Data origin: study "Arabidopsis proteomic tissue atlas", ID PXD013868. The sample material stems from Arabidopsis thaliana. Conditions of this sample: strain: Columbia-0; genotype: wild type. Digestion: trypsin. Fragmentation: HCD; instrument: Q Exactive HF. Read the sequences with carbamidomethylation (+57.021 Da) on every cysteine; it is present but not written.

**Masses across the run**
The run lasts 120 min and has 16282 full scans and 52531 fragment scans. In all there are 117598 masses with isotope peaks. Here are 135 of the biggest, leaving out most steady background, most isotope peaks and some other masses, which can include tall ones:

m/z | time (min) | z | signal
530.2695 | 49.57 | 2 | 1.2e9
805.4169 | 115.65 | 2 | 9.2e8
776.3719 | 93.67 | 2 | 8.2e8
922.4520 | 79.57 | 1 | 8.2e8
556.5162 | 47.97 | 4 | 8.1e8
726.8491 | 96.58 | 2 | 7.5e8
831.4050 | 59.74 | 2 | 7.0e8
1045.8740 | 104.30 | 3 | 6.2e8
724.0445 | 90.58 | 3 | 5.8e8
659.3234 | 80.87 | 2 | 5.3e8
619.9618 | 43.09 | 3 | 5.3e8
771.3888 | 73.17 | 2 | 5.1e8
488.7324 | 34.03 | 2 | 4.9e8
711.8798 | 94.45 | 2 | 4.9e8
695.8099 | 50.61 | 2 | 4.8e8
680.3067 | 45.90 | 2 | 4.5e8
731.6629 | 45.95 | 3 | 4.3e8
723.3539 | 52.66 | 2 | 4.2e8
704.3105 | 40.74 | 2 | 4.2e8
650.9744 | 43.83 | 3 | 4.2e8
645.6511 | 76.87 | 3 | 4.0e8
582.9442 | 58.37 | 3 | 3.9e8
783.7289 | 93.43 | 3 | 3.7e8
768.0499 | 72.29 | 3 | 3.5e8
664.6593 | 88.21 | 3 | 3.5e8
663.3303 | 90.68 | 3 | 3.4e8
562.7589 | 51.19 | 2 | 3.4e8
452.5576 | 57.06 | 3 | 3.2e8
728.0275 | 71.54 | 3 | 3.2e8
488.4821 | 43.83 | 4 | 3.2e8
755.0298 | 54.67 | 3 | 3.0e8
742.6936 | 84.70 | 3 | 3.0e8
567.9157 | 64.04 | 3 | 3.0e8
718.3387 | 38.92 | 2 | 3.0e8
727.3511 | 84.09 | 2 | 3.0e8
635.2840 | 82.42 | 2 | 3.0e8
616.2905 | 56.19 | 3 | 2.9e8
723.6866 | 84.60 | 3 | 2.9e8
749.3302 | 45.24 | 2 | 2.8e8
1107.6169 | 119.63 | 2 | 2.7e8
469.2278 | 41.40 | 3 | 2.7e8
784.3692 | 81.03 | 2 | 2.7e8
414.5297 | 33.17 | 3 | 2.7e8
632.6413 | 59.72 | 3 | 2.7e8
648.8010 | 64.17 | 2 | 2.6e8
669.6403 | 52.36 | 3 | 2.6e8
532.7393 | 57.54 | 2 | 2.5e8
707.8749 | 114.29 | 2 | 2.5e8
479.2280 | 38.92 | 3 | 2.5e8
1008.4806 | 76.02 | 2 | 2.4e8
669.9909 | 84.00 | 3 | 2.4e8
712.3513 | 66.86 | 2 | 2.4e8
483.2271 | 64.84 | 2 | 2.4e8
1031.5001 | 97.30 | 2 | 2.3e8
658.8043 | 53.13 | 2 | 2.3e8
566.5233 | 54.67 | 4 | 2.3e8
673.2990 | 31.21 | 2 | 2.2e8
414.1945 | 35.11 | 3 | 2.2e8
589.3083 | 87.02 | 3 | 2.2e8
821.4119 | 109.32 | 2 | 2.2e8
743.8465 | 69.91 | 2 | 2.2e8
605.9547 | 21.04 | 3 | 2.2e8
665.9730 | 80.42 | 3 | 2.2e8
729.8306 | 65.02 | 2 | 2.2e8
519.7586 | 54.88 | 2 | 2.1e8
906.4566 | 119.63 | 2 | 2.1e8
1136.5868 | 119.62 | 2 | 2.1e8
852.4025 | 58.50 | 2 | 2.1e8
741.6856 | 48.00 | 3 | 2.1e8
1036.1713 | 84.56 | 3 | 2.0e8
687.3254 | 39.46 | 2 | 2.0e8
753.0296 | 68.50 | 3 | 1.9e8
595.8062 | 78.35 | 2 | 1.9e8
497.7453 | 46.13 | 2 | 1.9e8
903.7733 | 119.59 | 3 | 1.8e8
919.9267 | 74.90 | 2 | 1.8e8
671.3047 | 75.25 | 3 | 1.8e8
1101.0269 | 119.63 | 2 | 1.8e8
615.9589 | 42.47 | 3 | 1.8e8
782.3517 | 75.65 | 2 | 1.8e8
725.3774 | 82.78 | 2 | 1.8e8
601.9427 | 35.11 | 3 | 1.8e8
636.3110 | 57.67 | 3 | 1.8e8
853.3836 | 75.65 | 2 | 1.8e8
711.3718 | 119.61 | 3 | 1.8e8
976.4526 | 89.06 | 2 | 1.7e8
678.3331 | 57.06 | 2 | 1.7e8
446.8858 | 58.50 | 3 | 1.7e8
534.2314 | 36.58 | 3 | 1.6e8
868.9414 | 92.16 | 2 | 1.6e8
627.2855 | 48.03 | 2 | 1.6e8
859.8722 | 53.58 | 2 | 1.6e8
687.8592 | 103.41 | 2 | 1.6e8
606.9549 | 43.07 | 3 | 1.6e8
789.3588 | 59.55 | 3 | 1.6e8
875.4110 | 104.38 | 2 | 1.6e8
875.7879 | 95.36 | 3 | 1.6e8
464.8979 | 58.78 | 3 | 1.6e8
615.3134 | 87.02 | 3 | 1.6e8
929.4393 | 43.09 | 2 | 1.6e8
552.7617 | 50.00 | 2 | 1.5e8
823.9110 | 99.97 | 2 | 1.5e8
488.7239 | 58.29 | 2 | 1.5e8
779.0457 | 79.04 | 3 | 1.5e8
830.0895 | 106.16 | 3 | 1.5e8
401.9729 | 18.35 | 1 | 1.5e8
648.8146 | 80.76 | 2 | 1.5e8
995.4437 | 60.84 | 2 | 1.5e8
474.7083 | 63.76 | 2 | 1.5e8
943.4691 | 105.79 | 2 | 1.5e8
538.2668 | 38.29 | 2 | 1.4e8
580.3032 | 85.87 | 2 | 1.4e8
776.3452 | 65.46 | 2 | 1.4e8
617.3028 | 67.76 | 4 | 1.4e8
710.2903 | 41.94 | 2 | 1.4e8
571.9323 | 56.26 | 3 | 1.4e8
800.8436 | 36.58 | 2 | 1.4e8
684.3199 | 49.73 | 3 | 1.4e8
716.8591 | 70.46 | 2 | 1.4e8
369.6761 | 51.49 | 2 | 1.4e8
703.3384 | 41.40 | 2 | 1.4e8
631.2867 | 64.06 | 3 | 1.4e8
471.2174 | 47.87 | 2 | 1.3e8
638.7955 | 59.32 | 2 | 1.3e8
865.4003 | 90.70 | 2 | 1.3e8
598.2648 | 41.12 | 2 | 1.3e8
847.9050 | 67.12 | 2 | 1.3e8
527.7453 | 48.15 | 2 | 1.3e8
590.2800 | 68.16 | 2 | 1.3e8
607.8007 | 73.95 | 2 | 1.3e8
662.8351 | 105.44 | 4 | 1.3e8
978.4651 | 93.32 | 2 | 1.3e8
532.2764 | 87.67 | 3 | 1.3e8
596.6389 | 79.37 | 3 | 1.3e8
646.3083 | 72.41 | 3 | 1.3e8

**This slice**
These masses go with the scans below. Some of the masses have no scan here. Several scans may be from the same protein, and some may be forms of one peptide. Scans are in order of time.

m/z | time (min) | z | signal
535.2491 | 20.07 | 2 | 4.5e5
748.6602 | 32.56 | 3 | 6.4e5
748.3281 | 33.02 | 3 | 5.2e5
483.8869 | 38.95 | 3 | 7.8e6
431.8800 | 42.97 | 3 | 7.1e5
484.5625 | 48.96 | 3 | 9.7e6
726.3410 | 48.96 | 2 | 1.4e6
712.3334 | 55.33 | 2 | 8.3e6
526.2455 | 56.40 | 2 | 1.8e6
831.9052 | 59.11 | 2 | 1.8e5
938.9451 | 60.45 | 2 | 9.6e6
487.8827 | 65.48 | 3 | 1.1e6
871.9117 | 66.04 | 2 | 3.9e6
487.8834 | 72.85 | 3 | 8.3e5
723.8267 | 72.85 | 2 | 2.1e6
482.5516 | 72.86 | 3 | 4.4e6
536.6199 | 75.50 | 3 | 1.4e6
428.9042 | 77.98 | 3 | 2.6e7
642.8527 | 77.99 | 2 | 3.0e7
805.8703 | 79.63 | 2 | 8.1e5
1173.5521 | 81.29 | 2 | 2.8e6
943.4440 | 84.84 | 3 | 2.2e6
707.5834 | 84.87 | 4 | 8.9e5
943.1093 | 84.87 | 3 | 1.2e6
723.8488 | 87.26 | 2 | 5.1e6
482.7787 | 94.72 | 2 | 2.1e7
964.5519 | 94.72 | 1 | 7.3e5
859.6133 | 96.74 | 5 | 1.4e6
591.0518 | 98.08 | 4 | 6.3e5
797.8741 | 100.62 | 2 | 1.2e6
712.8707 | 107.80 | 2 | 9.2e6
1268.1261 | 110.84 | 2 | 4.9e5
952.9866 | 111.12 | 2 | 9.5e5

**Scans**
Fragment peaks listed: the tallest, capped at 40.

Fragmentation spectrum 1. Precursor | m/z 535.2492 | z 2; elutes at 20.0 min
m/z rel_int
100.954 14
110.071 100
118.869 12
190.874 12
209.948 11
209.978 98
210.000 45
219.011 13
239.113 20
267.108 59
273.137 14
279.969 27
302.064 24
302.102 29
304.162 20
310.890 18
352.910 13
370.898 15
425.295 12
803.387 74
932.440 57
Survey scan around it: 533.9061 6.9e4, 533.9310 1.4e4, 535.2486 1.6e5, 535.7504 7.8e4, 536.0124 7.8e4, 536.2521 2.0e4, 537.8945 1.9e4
Best candidate: HEEGAIEER
Conf.: probable
Matched peaks: imm. H (110.071); a(2) (239.113); b(2) (267.108); y(2) (304.162); y(7) (803.387); y(8) (932.440)

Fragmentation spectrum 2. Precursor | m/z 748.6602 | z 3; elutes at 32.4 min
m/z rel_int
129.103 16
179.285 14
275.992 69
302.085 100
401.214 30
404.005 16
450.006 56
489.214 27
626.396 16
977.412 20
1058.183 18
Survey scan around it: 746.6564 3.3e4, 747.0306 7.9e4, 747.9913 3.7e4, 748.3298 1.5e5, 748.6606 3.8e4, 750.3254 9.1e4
Best candidate: TTWDFMRTPENESDWGNR as its M+2 isotope
Conf.: unlikely
Matched peaks: y(8)^2+ (489.214); y(8) (977.412)

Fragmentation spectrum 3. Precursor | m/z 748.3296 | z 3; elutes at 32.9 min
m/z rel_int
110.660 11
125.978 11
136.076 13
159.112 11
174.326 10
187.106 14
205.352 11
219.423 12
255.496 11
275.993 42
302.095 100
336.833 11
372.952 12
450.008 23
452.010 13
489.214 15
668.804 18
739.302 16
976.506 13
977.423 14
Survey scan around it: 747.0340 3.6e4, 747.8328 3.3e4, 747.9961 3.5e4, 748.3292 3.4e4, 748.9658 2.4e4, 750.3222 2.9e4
Best candidate: TTWDFMRTPENESDWGNR as its M+1 isotope
Conf.: unlikely
Matched peaks: y(8)^2+ (489.214); y(8) (977.423)

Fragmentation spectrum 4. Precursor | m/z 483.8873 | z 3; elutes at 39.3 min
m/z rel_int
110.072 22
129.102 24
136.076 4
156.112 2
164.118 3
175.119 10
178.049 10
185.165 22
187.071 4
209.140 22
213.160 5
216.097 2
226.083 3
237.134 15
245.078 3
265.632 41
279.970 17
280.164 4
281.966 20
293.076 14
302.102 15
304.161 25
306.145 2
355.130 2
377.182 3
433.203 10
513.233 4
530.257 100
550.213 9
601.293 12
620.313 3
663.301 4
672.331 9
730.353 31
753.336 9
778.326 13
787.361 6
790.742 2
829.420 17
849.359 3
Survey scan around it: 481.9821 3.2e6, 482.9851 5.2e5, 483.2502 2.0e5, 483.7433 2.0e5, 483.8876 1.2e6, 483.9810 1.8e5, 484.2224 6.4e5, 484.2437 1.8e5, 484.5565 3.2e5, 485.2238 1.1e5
Best candidate: unassigned

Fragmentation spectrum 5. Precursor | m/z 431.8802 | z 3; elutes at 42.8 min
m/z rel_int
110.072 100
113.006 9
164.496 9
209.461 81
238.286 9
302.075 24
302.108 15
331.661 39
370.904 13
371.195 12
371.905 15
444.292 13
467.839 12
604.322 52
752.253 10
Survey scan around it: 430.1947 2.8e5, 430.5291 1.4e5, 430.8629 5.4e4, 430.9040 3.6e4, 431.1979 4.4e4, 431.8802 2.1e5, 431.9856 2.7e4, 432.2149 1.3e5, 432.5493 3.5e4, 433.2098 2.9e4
Best candidate: HGATWHCIVGR
Conf.: probable
Matched peaks: imm. H (110.072); y(6)^2+ (371.195); y(4) (444.292); y(5) (604.322)

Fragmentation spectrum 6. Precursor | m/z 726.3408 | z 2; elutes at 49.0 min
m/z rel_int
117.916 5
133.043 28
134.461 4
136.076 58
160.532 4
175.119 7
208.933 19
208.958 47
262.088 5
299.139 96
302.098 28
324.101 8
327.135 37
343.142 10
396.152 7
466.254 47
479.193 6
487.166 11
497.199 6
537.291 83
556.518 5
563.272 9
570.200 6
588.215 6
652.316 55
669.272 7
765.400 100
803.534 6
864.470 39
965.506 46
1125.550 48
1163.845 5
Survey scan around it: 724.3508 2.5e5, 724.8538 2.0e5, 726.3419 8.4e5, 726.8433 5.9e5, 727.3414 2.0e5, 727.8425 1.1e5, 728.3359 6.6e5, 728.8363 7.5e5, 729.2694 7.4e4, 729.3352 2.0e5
Best candidate: YYCTVIDAPGHR
Conf.: confident
Matched peaks: imm. C(cam) (133.043); imm. Y (136.076); y(1) (175.119); internal CT (262.088); a(2) (299.139); internal YC (324.101); b(2) (327.135); y(4) (466.254); b(3) (487.166); y(5) (537.291); y(10)^2+ (563.272); b(4)-H2O (570.200); b(4) (588.215); y(6) (652.316); b(5)-H2O (669.272); y(7) (765.400); y(8) (864.470); y(9) (965.506); y(10) (1125.550)

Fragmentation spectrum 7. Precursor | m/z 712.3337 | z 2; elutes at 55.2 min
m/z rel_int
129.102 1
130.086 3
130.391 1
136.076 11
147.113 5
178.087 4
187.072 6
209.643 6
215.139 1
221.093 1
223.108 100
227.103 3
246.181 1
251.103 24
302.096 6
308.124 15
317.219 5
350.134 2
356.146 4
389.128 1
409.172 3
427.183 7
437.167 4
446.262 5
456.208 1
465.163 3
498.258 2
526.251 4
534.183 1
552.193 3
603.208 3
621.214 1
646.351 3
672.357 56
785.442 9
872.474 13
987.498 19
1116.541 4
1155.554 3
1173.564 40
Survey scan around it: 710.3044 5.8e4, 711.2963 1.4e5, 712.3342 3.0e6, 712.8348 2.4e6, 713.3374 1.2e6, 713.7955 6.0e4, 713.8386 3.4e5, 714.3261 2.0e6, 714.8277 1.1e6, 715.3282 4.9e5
Best candidate: SYGEDSLPEEAVK
Conf.: confident
Matched peaks: y(1)-H2O (129.102); y(1)-NH3 (130.086); imm. Y (136.076); y(1) (147.113); internal GE (187.072); internal YG (221.093); a(2) (223.108); internal PE (227.103); y(2) (246.181); b(2) (251.103); internal GED (302.096); b(3) (308.124); y(3) (317.219); internal YGE (350.134); internal PEE (356.146); internal GEDS (389.128); a(4) (409.172); internal PEEA (427.183); b(4) (437.167); y(4) (446.262); internal YGED (465.163); internal PEEAV (526.251); b(5)-H2O (534.183); b(5) (552.193); b(6)-H2O (621.214); y(6) (672.357); y(7) (785.442); y(8) (872.474); y(9) (987.498); y(10) (1116.541); y(11)-H2O (1155.554); y(11) (1173.564)

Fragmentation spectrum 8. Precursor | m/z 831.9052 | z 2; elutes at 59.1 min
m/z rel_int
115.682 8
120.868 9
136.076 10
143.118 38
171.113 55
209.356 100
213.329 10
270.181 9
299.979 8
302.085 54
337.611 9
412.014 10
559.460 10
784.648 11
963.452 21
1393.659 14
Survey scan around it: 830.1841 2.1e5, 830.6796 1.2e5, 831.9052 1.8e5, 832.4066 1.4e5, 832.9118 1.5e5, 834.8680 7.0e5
Best candidate: AVVDSDLSDEEVGTVK
Conf.: possible
Matched peaks: a(2) (143.118); b(2) (171.113); b(3) (270.181); y(9) (963.452); y(13) (1393.659)

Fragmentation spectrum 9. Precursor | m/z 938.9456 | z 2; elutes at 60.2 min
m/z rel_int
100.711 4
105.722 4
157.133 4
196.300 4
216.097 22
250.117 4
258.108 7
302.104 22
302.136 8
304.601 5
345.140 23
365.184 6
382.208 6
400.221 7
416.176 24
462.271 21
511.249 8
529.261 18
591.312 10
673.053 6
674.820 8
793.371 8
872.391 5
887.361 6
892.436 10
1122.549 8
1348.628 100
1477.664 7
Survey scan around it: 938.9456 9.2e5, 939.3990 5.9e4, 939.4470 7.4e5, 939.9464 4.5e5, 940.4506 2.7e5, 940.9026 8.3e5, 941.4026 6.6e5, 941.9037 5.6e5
Best candidate: IASQEPETEVSDEPFAK
Conf.: confident
Matched peaks: a(2) (157.133); internal SQ (216.097); internal QE (258.108); internal VSD (302.136); internal SQE (345.140); b(4)-H2O (382.208); b(4) (400.221); internal ASQE (416.176); y(4) (462.271); y(9)^2+ (511.249); b(5) (529.261); y(5) (591.312); y(12)^2+ (674.820); y(7) (793.371); y(8) (892.436); y(10) (1122.549); y(12) (1348.628); y(13) (1477.664)

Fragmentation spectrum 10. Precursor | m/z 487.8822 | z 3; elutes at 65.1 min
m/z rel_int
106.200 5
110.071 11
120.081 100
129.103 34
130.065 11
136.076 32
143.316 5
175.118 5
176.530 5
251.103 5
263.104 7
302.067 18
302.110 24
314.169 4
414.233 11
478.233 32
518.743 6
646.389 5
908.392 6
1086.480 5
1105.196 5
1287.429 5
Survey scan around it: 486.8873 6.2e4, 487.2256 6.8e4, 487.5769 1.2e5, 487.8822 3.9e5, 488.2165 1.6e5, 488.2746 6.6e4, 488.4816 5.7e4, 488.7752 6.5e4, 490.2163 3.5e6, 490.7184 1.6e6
Best candidate: FDYKDWEPM(+15.99)SK
Conf.: probable
Matched peaks: imm. F (120.081); y(1)-H2O (129.103); imm. Y (136.076); b(2) (263.104); y(4)-CH4SO (414.233); y(4) (478.233); y(8)^2+ (518.743); y(7) (908.392)

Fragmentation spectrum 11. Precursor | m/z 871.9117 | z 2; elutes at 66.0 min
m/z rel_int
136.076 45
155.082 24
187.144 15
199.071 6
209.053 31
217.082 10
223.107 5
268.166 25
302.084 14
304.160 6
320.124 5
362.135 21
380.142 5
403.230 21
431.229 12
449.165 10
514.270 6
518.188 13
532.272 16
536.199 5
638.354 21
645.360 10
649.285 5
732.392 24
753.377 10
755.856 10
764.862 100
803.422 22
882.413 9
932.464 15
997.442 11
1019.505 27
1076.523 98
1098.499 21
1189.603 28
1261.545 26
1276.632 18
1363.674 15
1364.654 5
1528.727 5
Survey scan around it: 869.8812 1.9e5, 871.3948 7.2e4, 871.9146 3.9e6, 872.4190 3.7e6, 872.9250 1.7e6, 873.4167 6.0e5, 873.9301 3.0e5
Best candidate: ESYSSLGSEASIEVER
Conf.: confident
Matched peaks: imm. Y (136.076); b(2)-H2O (199.071); b(2) (217.082); y(2) (304.160); b(3)-H2O (362.135); b(3) (380.142); y(3) (403.230); b(4)-H2O (449.165); y(4)-H2O (514.270); y(4) (532.272); b(5)-H2O (536.199); y(5) (645.360); b(6)-H2O (649.285); y(6) (732.392); y(7) (803.422); y(8) (932.464); y(9) (1019.505); y(10) (1076.523); y(11) (1189.603); y(12) (1276.632); y(13) (1363.674)

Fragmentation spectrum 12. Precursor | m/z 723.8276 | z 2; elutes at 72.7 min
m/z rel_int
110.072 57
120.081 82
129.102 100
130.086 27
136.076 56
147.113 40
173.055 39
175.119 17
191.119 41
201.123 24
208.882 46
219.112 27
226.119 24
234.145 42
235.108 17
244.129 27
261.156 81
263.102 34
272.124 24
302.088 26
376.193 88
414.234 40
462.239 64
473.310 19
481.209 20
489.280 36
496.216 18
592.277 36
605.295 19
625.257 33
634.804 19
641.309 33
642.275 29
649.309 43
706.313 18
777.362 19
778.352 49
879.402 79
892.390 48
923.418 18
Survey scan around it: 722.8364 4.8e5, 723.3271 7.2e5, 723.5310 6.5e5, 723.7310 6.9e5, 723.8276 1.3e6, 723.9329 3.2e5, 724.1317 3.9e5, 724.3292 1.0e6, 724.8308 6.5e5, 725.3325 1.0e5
Best candidate: FDYKDWEPMSK as its M+1 isotope
Conf.: confident
Matched peaks: imm. F (120.081); y(1)-H2O (129.102); y(1)-NH3 (130.086); imm. Y (136.076); y(1) (147.113); y(2) (234.145); a(2) (235.108); b(2) (263.102); y(4) (462.239); y(9)^2+ (592.277); y(6) (777.362); y(7) (892.390)

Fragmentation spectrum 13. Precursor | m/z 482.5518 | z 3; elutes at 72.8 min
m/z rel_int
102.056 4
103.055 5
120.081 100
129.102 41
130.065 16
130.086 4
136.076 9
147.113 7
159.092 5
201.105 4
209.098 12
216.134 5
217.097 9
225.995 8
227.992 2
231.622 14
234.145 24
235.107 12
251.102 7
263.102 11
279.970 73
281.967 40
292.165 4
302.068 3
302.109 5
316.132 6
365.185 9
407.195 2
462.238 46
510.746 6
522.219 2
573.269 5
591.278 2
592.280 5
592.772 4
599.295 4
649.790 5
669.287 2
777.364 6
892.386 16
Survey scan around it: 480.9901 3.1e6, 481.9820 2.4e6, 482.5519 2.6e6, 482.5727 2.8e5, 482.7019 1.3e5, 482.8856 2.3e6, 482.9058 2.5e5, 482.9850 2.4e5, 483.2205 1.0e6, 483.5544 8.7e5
Compared with scan 10, this peptide measures about 15.99 Da lighter. The peaks in common include scan 10's b(2). Shifted by that mass, divided by the ion's charge: that scan's y(4) to 462.238, y(7) to 892.386, y(8)^2+ to 510.746.
Best candidate: FDYKDWEPMSK
Conf.: confident
Matched peaks: imm. E (102.056); imm. F (120.081); y(1)-H2O (129.102); y(1)-NH3 (130.086); imm. Y (136.076); y(1) (147.113); imm. W (159.092); y(2)-H2O (216.134); y(4)^2+ (231.622); y(2) (234.145); a(2) (235.107); b(2) (263.102); internal YK (292.165); internal PMS (316.132); y(3) (365.185); internal DYK (407.195); y(4) (462.238); y(8)^2+ (510.746); internal DYKD (522.219); y(5)-H2O (573.269); y(5) (591.278); y(9)^2+ (592.280); y(10)^2+ (649.790); b(5) (669.287); y(6) (777.364); y(7) (892.386)

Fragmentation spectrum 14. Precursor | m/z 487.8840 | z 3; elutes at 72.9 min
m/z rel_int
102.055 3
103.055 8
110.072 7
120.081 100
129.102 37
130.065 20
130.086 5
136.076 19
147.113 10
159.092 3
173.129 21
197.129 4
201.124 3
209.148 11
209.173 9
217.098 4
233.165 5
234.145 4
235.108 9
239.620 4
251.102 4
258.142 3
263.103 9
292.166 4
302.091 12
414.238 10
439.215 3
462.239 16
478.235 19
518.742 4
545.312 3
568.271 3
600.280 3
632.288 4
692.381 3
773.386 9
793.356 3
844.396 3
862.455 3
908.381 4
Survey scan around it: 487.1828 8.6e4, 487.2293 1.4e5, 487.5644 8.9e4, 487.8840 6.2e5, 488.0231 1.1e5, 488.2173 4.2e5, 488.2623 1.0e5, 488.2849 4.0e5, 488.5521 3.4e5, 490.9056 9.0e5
The same precursor as scan 10, but 8 min later. Recurring here: scan 10's b(2), y(4), y(7) and y(8)^2+.
Best candidate: FDYKDWEPM(+15.99)SK
Conf.: confident
Matched peaks: imm. E (102.055); imm. F (120.081); y(1)-H2O (129.102); y(1)-NH3 (130.086); imm. Y (136.076); y(1) (147.113); imm. W (159.092); y(2) (234.145); a(2) (235.108); y(4)^2+ (239.620); b(2) (263.103); internal YK (292.166); y(4)-CH4SO (414.238); y(4) (478.235); y(8)^2+ (518.742); y(9)^2+ (600.280); y(6) (793.356); y(7) (908.381)

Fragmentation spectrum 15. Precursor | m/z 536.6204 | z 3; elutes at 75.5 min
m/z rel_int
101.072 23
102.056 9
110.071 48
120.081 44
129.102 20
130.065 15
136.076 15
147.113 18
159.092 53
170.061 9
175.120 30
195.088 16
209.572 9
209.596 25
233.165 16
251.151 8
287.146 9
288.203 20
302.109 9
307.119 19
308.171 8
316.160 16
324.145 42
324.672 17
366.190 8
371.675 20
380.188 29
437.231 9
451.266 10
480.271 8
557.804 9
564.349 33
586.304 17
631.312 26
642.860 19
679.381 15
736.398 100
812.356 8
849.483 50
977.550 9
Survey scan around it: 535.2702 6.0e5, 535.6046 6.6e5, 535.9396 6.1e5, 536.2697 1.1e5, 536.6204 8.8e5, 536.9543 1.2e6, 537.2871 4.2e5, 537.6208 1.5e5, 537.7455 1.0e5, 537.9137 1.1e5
Best candidate: WHIGHQIGDLYLR
Conf.: confident
Matched peaks: imm. Q (101.072); imm. H (110.071); imm. Y (136.076); imm. W (159.092); y(1) (175.120); internal GH (195.088); internal HI (251.151); y(2) (288.203); internal HIG (308.171); b(5)^2+ (316.160); b(2) (324.145); b(6)-NH3^2+ (371.675); b(6)^2+ (380.188); b(3) (437.231); y(3) (451.266); y(8)-H2O^2+ (480.271); y(9)^2+ (557.804); y(4) (564.349); b(5) (631.312); y(11)^2+ (642.860); y(5) (679.381); y(6) (736.398); y(7) (849.483); y(8) (977.550)

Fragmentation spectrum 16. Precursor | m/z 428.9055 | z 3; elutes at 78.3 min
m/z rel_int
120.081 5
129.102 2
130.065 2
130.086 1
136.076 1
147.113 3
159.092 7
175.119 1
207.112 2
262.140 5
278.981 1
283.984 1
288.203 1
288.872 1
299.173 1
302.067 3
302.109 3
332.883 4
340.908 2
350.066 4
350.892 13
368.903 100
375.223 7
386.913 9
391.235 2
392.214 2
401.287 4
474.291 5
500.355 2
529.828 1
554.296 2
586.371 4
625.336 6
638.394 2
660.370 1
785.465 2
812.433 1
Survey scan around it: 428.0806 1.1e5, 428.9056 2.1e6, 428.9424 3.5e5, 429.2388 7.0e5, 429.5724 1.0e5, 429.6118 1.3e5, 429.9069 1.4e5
Best candidate: SFK(+28.03)YAWVLDK
Conf.: probable
Matched peaks: imm. F (120.081); y(1)-H2O (129.102); y(1)-NH3 (130.086); imm. Y (136.076); y(1) (147.113); imm. W (159.092); a(2) (207.112); y(2) (262.140); y(3) (375.223); b(3) (391.235); y(4) (474.291); b(4) (554.296); b(5) (625.336); y(5) (660.370)

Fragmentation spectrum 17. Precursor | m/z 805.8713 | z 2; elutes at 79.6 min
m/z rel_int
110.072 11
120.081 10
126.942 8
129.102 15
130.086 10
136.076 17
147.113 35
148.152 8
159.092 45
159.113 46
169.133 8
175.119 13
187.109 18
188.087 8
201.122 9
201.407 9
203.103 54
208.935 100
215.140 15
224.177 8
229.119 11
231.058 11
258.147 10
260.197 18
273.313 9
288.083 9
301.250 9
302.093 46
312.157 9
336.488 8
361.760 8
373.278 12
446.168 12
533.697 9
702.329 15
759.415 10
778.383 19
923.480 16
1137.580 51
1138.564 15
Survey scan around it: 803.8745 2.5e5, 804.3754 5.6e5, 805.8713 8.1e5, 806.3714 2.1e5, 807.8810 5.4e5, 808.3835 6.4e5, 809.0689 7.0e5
Best candidate: DDGWSENM(+15.99)SSLLLK
Conf.: probable
Matched peaks: y(1)-H2O (129.102); y(1)-NH3 (130.086); y(1) (147.113); imm. W (159.092); b(2) (231.058); y(2) (260.197); b(3) (288.083); y(3) (373.278); internal DGWS (446.168); y(10) (1137.580)

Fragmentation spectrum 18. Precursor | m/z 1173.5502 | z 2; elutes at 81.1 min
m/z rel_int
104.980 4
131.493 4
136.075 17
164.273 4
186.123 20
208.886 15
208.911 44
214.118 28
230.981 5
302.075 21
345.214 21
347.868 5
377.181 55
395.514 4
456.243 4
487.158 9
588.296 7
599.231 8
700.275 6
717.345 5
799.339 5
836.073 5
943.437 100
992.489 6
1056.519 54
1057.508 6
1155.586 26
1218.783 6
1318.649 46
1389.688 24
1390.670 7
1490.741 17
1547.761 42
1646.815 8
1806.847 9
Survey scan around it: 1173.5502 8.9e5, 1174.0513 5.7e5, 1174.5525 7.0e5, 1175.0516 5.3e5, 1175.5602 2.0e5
Best candidate: NVYYCVGTAYVLPEENEPTK
Conf.: confident
Matched peaks: imm. Y (136.075); a(2) (186.123); b(2) (214.118); y(3) (345.214); b(3) (377.181); y(4)-H2O (456.243); y(5) (588.296); internal PEENE (599.231); b(5) (700.275); y(6) (717.345); b(6) (799.339); y(8) (943.437); y(9) (1056.519); y(10) (1155.586); y(11) (1318.649); y(12) (1389.688); y(13) (1490.741); y(14) (1547.761); y(15) (1646.815); y(16) (1806.847)

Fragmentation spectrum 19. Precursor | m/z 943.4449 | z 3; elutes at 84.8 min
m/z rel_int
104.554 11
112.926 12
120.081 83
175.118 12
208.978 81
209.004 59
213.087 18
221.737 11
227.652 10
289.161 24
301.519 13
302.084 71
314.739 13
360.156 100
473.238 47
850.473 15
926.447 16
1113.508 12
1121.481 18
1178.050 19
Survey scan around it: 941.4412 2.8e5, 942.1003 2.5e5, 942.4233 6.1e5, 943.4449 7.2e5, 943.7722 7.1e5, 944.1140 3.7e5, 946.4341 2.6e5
Best candidate: DPFLIETCPHVYFVGNQDKYDNR as its M+1 isotope
Conf.: probable
Matched peaks: imm. F (120.081); y(1) (175.118); b(2) (213.087); y(2) (289.161); b(3) (360.156); b(4) (473.238); y(15)^2+ (926.447); y(19)^2+ (1178.050)

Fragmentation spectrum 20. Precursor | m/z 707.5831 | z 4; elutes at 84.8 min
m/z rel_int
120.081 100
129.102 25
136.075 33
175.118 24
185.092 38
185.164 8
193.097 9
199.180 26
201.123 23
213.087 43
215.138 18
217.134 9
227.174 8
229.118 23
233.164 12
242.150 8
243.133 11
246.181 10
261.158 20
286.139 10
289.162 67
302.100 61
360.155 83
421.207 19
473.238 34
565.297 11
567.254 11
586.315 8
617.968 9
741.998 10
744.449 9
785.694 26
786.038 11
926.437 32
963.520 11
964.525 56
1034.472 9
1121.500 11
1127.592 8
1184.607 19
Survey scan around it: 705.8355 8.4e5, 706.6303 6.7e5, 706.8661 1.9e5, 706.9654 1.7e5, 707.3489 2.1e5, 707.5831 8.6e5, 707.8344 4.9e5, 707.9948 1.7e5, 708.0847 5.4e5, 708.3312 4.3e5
Best candidate: DPFLIETCPHVYFVGNQDKYDNR
Conf.: probable
Matched peaks: imm. F (120.081); imm. Y (136.075); y(1) (175.118); a(2) (185.092); internal LI-CO (199.180); b(2) (213.087); internal IE-CO (215.138); internal LI (227.174); internal FL-CO (233.164); internal IE (243.133); internal FL (261.158); y(2) (289.162); b(3) (360.155); b(4) (473.238); y(4) (567.254); b(5) (586.315); y(15)^3+ (617.968); y(19)^3+ (785.694); y(15)^2+ (926.437); y(8)-H2O (1034.472); y(18)^2+ (1121.500)

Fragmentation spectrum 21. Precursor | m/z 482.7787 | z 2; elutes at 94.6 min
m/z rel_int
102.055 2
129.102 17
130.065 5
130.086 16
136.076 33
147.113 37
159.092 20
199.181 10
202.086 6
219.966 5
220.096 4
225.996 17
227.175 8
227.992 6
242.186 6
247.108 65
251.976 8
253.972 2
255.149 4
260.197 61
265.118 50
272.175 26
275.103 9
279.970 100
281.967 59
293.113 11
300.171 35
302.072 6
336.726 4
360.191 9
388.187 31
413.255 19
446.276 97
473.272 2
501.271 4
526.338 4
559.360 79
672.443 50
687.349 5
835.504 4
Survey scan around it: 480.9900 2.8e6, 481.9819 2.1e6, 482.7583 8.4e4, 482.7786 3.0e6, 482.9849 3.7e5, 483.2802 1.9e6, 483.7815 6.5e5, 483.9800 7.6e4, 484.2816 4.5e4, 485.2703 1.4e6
Best candidate: EYLLWLK
Conf.: confident
Matched peaks: a(1) (102.055); y(1)-H2O (129.102); y(1)-NH3 (130.086); imm. Y (136.076); y(1) (147.113); imm. W (159.092); internal LL-CO (199.181); internal LL (227.175); y(2)-H2O (242.186); y(2) (260.197); a(2) (265.118); internal LW-CO (272.175); b(2)-H2O (275.103); b(2) (293.113); internal LW (300.171); y(5)^2+ (336.726); b(3)-H2O (388.187); internal LLW (413.255); y(3) (446.276); b(4)-H2O (501.271); internal LLWL (526.338); y(4) (559.360); y(5) (672.443); b(5)-H2O (687.349); y(6) (835.504)

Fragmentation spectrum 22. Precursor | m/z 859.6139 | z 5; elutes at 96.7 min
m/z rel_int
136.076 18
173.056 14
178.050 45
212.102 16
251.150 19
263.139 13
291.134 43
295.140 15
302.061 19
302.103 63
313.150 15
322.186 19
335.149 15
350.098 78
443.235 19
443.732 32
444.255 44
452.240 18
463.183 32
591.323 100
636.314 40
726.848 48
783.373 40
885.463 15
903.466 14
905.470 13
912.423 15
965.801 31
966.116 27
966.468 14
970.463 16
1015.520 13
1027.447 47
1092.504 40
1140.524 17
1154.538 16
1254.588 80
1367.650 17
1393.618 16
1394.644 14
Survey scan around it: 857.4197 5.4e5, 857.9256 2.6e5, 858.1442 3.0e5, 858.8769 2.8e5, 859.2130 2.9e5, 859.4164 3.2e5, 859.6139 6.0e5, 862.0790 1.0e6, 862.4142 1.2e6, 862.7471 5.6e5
Best candidate: HLAPTAPNTLGCYPFTDRDPFLIETCPHVYFVGNQDK as its M+3 isotope
Conf.: possible
Matched peaks: imm. Y (136.076); b(2) (251.150); internal PNT-H2O (295.140); internal PNT (313.150); b(3) (322.186); b(9)-H2O^2+ (443.235); b(9)^2+ (452.240); b(6) (591.323); b(9)-H2O (885.463); b(9) (903.466); y(24)^3+ (965.801); y(8) (970.463); y(27)^3+ (1092.504)

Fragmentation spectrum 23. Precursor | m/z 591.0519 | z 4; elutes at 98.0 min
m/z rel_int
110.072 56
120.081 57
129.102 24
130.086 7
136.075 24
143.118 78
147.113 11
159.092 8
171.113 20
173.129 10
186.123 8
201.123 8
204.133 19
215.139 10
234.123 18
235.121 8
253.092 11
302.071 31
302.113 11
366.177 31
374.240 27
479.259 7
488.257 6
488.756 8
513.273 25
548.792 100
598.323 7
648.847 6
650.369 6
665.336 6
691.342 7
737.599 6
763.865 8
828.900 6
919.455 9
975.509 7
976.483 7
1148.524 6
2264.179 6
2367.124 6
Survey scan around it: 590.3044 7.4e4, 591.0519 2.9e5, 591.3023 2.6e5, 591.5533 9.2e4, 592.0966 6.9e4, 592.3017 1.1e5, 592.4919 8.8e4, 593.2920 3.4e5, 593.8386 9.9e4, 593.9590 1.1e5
Best candidate: GLLDHLWDDTVAGPRPEN(+0.98)GLGK
Conf.: probable
Matched peaks: imm. H (110.072); y(1)-H2O (129.102); y(1)-NH3 (130.086); a(2) (143.118); y(1) (147.113); imm. W (159.092); b(2) (171.113); internal TV-CO (173.129); y(2)-H2O (186.123); internal TV (201.123); y(2) (204.133); internal DH (253.092); internal WD (302.113); internal LDH (366.177); y(4) (374.240); internal LLDH (479.259); y(10)^2+ (513.273); y(11)^2+ (548.792); y(12)^2+ (598.323); y(13)^2+ (648.847); y(15)^2+ (763.865); b(10)-H2O (1148.524)

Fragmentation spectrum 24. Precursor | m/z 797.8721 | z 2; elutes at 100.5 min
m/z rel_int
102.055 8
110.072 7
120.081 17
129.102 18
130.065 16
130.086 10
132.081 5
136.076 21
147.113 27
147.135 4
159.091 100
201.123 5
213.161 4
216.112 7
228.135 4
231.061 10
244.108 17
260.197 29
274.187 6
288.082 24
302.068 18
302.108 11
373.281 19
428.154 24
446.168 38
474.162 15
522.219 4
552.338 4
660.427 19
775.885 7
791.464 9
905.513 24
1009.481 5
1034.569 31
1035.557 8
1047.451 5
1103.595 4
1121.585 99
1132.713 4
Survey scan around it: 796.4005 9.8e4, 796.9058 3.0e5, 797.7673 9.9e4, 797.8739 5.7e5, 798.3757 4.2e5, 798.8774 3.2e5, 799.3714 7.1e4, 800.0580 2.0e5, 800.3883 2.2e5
Compared with scan 17, this peptide measures about 16.00 Da lighter. Shared peaks include scan 17's b(2), b(3), y(1), y(2) and y(3). Shifted by that mass: scan 17's y(10) to 1121.585.
Best candidate: DDGWSENMSSLLLK
Conf.: confident
Matched peaks: imm. E (102.055); y(1)-H2O (129.102); y(1)-NH3 (130.086); y(1) (147.113); imm. W (159.091); internal SL (201.123); internal GW-CO (216.112); b(2) (231.061); internal GW (244.108); y(2) (260.197); b(3) (288.082); y(3) (373.281); a(4) (446.168); b(4) (474.162); y(6) (660.427); y(7) (791.464); y(8) (905.513); y(10) (1121.585)

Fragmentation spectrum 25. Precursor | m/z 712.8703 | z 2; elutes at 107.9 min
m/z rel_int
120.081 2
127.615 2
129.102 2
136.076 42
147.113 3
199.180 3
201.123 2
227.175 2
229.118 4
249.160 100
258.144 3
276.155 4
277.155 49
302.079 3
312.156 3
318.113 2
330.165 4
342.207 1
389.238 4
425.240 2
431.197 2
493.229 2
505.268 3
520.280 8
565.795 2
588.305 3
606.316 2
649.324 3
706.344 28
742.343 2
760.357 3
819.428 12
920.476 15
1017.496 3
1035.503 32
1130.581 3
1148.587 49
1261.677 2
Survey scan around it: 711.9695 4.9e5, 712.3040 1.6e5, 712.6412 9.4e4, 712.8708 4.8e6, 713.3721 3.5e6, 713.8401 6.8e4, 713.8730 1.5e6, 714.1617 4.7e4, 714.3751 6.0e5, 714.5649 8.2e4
Best candidate: YIIDTIGEMLEK
Conf.: confident
Matched peaks: y(1)-H2O (129.102); imm. Y (136.076); y(1) (147.113); internal II-CO (199.180); internal ID-CO (201.123); internal II (227.175); internal ID (229.118); a(2) (249.160); y(2)-H2O (258.144); y(2) (276.155); b(2) (277.155); internal IDT-H2O (312.156); internal GEM (318.113); internal IDT (330.165); y(3) (389.238); internal IGEM (431.197); b(4) (505.268); y(4) (520.280); y(10)-H2O^2+ (565.795); b(5)-H2O (588.305); b(5) (606.316); y(5) (649.324); y(6) (706.344); y(7) (819.428); y(8) (920.476); y(9)-H2O (1017.496); y(9) (1035.503); y(10)-H2O (1130.581); y(10) (1148.587); y(11) (1261.677)

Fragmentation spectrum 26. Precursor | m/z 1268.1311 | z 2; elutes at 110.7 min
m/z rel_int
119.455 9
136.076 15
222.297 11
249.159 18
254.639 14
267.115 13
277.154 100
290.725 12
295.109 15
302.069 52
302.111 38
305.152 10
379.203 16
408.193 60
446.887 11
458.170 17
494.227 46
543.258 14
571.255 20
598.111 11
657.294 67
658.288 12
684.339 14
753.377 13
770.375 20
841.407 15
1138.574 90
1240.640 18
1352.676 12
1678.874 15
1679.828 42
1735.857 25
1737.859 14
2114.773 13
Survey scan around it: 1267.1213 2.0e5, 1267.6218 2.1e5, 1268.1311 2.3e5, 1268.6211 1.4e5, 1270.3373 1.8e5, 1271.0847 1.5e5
Best candidate: none found

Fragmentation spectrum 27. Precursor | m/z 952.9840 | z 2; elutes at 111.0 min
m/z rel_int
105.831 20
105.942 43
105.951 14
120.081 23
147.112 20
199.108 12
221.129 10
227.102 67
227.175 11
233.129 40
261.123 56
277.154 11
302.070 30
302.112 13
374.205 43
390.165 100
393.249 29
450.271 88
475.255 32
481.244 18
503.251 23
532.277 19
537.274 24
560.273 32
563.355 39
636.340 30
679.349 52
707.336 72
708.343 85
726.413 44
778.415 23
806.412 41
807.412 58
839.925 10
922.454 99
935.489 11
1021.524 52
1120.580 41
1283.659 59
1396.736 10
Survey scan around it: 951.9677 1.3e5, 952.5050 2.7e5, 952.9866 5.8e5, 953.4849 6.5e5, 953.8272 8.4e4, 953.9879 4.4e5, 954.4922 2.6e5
Best candidate: FTPYLYVVPSELSDFK
Conf.: probable
Matched peaks: imm. F (120.081); y(1) (147.112); a(2) (221.129); y(2)-NH3 (277.154); internal PYL (374.205); internal TPYL (475.255); internal PYLY (537.274); internal PYLYV (636.340); y(8) (922.454); y(9) (1021.524); y(10) (1120.580); y(11) (1283.659); y(12) (1396.736)

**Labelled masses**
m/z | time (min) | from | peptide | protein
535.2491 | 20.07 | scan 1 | HEEGAIEER | DDB1A (or a close relative)
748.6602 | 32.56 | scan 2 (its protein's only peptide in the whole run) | TTWDFMRTPENESDWGNR as its M+2 isotope (only a guess) | GT11, if the peptide is right (rests on one peptide)
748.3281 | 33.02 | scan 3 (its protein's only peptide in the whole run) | TTWDFMRTPENESDWGNR as its M+1 isotope (only a guess) | GT11, if the peptide is right (rests on one peptide)
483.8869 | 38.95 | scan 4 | unassigned | -
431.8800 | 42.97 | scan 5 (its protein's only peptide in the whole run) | HGATWHCIVGR | Dynein light chain (A0A7G2EYE7) (rests on one peptide)
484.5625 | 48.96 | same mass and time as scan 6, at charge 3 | YYCTVIDAPGHR | A1
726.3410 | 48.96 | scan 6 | YYCTVIDAPGHR | A1
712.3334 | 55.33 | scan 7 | SYGEDSLPEEAVK | At1g56220
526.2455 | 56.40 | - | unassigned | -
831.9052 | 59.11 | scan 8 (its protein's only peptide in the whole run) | AVVDSDLSDEEVGTVK (uncertain) | Btz domain-containing protein (A0A5S9UHV7), if the peptide is right (rests on one peptide)
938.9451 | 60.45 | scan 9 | IASQEPETEVSDEPFAK | hypothetical protein (A0A7G2EXP0)
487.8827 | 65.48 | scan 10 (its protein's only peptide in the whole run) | FDYKDWEPM(+15.99)SK | NSE4B (rests on one peptide)
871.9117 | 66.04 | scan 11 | ESYSSLGSEASIEVER | MOS14
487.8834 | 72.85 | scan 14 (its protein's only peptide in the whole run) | FDYKDWEPM(+15.99)SK | NSE4B (rests on one peptide)
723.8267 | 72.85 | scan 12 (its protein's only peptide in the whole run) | FDYKDWEPMSK as its M+1 isotope | NSE4B (rests on one peptide)
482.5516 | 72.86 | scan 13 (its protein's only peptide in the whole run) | FDYKDWEPMSK | NSE4B (rests on one peptide)
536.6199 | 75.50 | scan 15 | WHIGHQIGDLYLR | hypothetical protein (A0A7G2FGH9)
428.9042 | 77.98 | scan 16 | SFK(+28.03)YAWVLDK | A1
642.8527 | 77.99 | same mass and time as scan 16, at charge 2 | SFK(+28.03)YAWVLDK | A1
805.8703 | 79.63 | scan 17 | DDGWSENM(+15.99)SSLLLK | hypothetical protein (A0A7G2FGH9)
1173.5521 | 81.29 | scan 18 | NVYYCVGTAYVLPEENEPTK | DDB1A (or a close relative)
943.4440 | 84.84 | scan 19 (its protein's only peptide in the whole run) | DPFLIETCPHVYFVGNQDKYDNR as its M+1 isotope | POLD2 (rests on one peptide)
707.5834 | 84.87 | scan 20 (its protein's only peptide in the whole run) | DPFLIETCPHVYFVGNQDKYDNR | POLD2 (rests on one peptide)
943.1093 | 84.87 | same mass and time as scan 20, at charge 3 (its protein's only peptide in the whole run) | DPFLIETCPHVYFVGNQDKYDNR | POLD2 (rests on one peptide)
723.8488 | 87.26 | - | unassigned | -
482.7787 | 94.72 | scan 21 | EYLLWLK | hypothetical protein (A0A7G2EXP0)
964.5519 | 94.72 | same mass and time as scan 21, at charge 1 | EYLLWLK | hypothetical protein (A0A7G2EXP0)
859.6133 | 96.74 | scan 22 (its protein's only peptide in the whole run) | HLAPTAPNTLGCYPFTDRDPFLIETCPHVYFVGNQDK as its M+3 isotope (uncertain) | POLD2, if the peptide is right (rests on one peptide)
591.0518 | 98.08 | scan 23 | GLLDHLWDDTVAGPRPEN(+0.98)GLGK | At1g56220
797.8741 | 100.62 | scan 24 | DDGWSENMSSLLLK | hypothetical protein (A0A7G2FGH9)
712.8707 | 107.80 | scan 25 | YIIDTIGEMLEK | MOS14
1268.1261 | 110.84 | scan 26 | unassigned | -
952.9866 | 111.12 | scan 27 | FTPYLYVVPSELSDFK | hypothetical protein (A0A7G2FGH9)

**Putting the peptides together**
- Scans 1 and 18: 2 peptides of DNA damage-binding protein 1a (DDB1A, Q9M0V3). These scans cover residues 781-800 and 896-904 of its 1088 residues. Each could also come from a close relative.
- Scans 6 and 16: 2 peptides of Elongation factor 1-alpha 1 (A1, P0DH99). These scans cover residues 53-62 and 85-96 of its 449 residues.
- Scans 7 and 23: 2 peptides of Dormancy-associated protein homolog 3 (At1g56220, Q8LD26). These scans cover residues 2-23 and 48-60 of its 137 residues.
- Scans 9 and 21: 2 peptides of hypothetical protein (AT9943_LOCUS13719, A0A7G2EXP0). These scans cover residues 72-88 and 470-476 of its 484 residues.
- Scans 11 and 25: 2 peptides of Transportin MOS14 (MOS14, Q8GUL2). These scans cover residues 351-366 and 692-703 of its 958 residues.
- Scans 15, 17, 24 and 27: 3 peptides of hypothetical protein (AT9943_LOCUS19843, A0A7G2FGH9). These scans cover residues 829-841, 2151-2164 and 2658-2673 of its 4732 residues.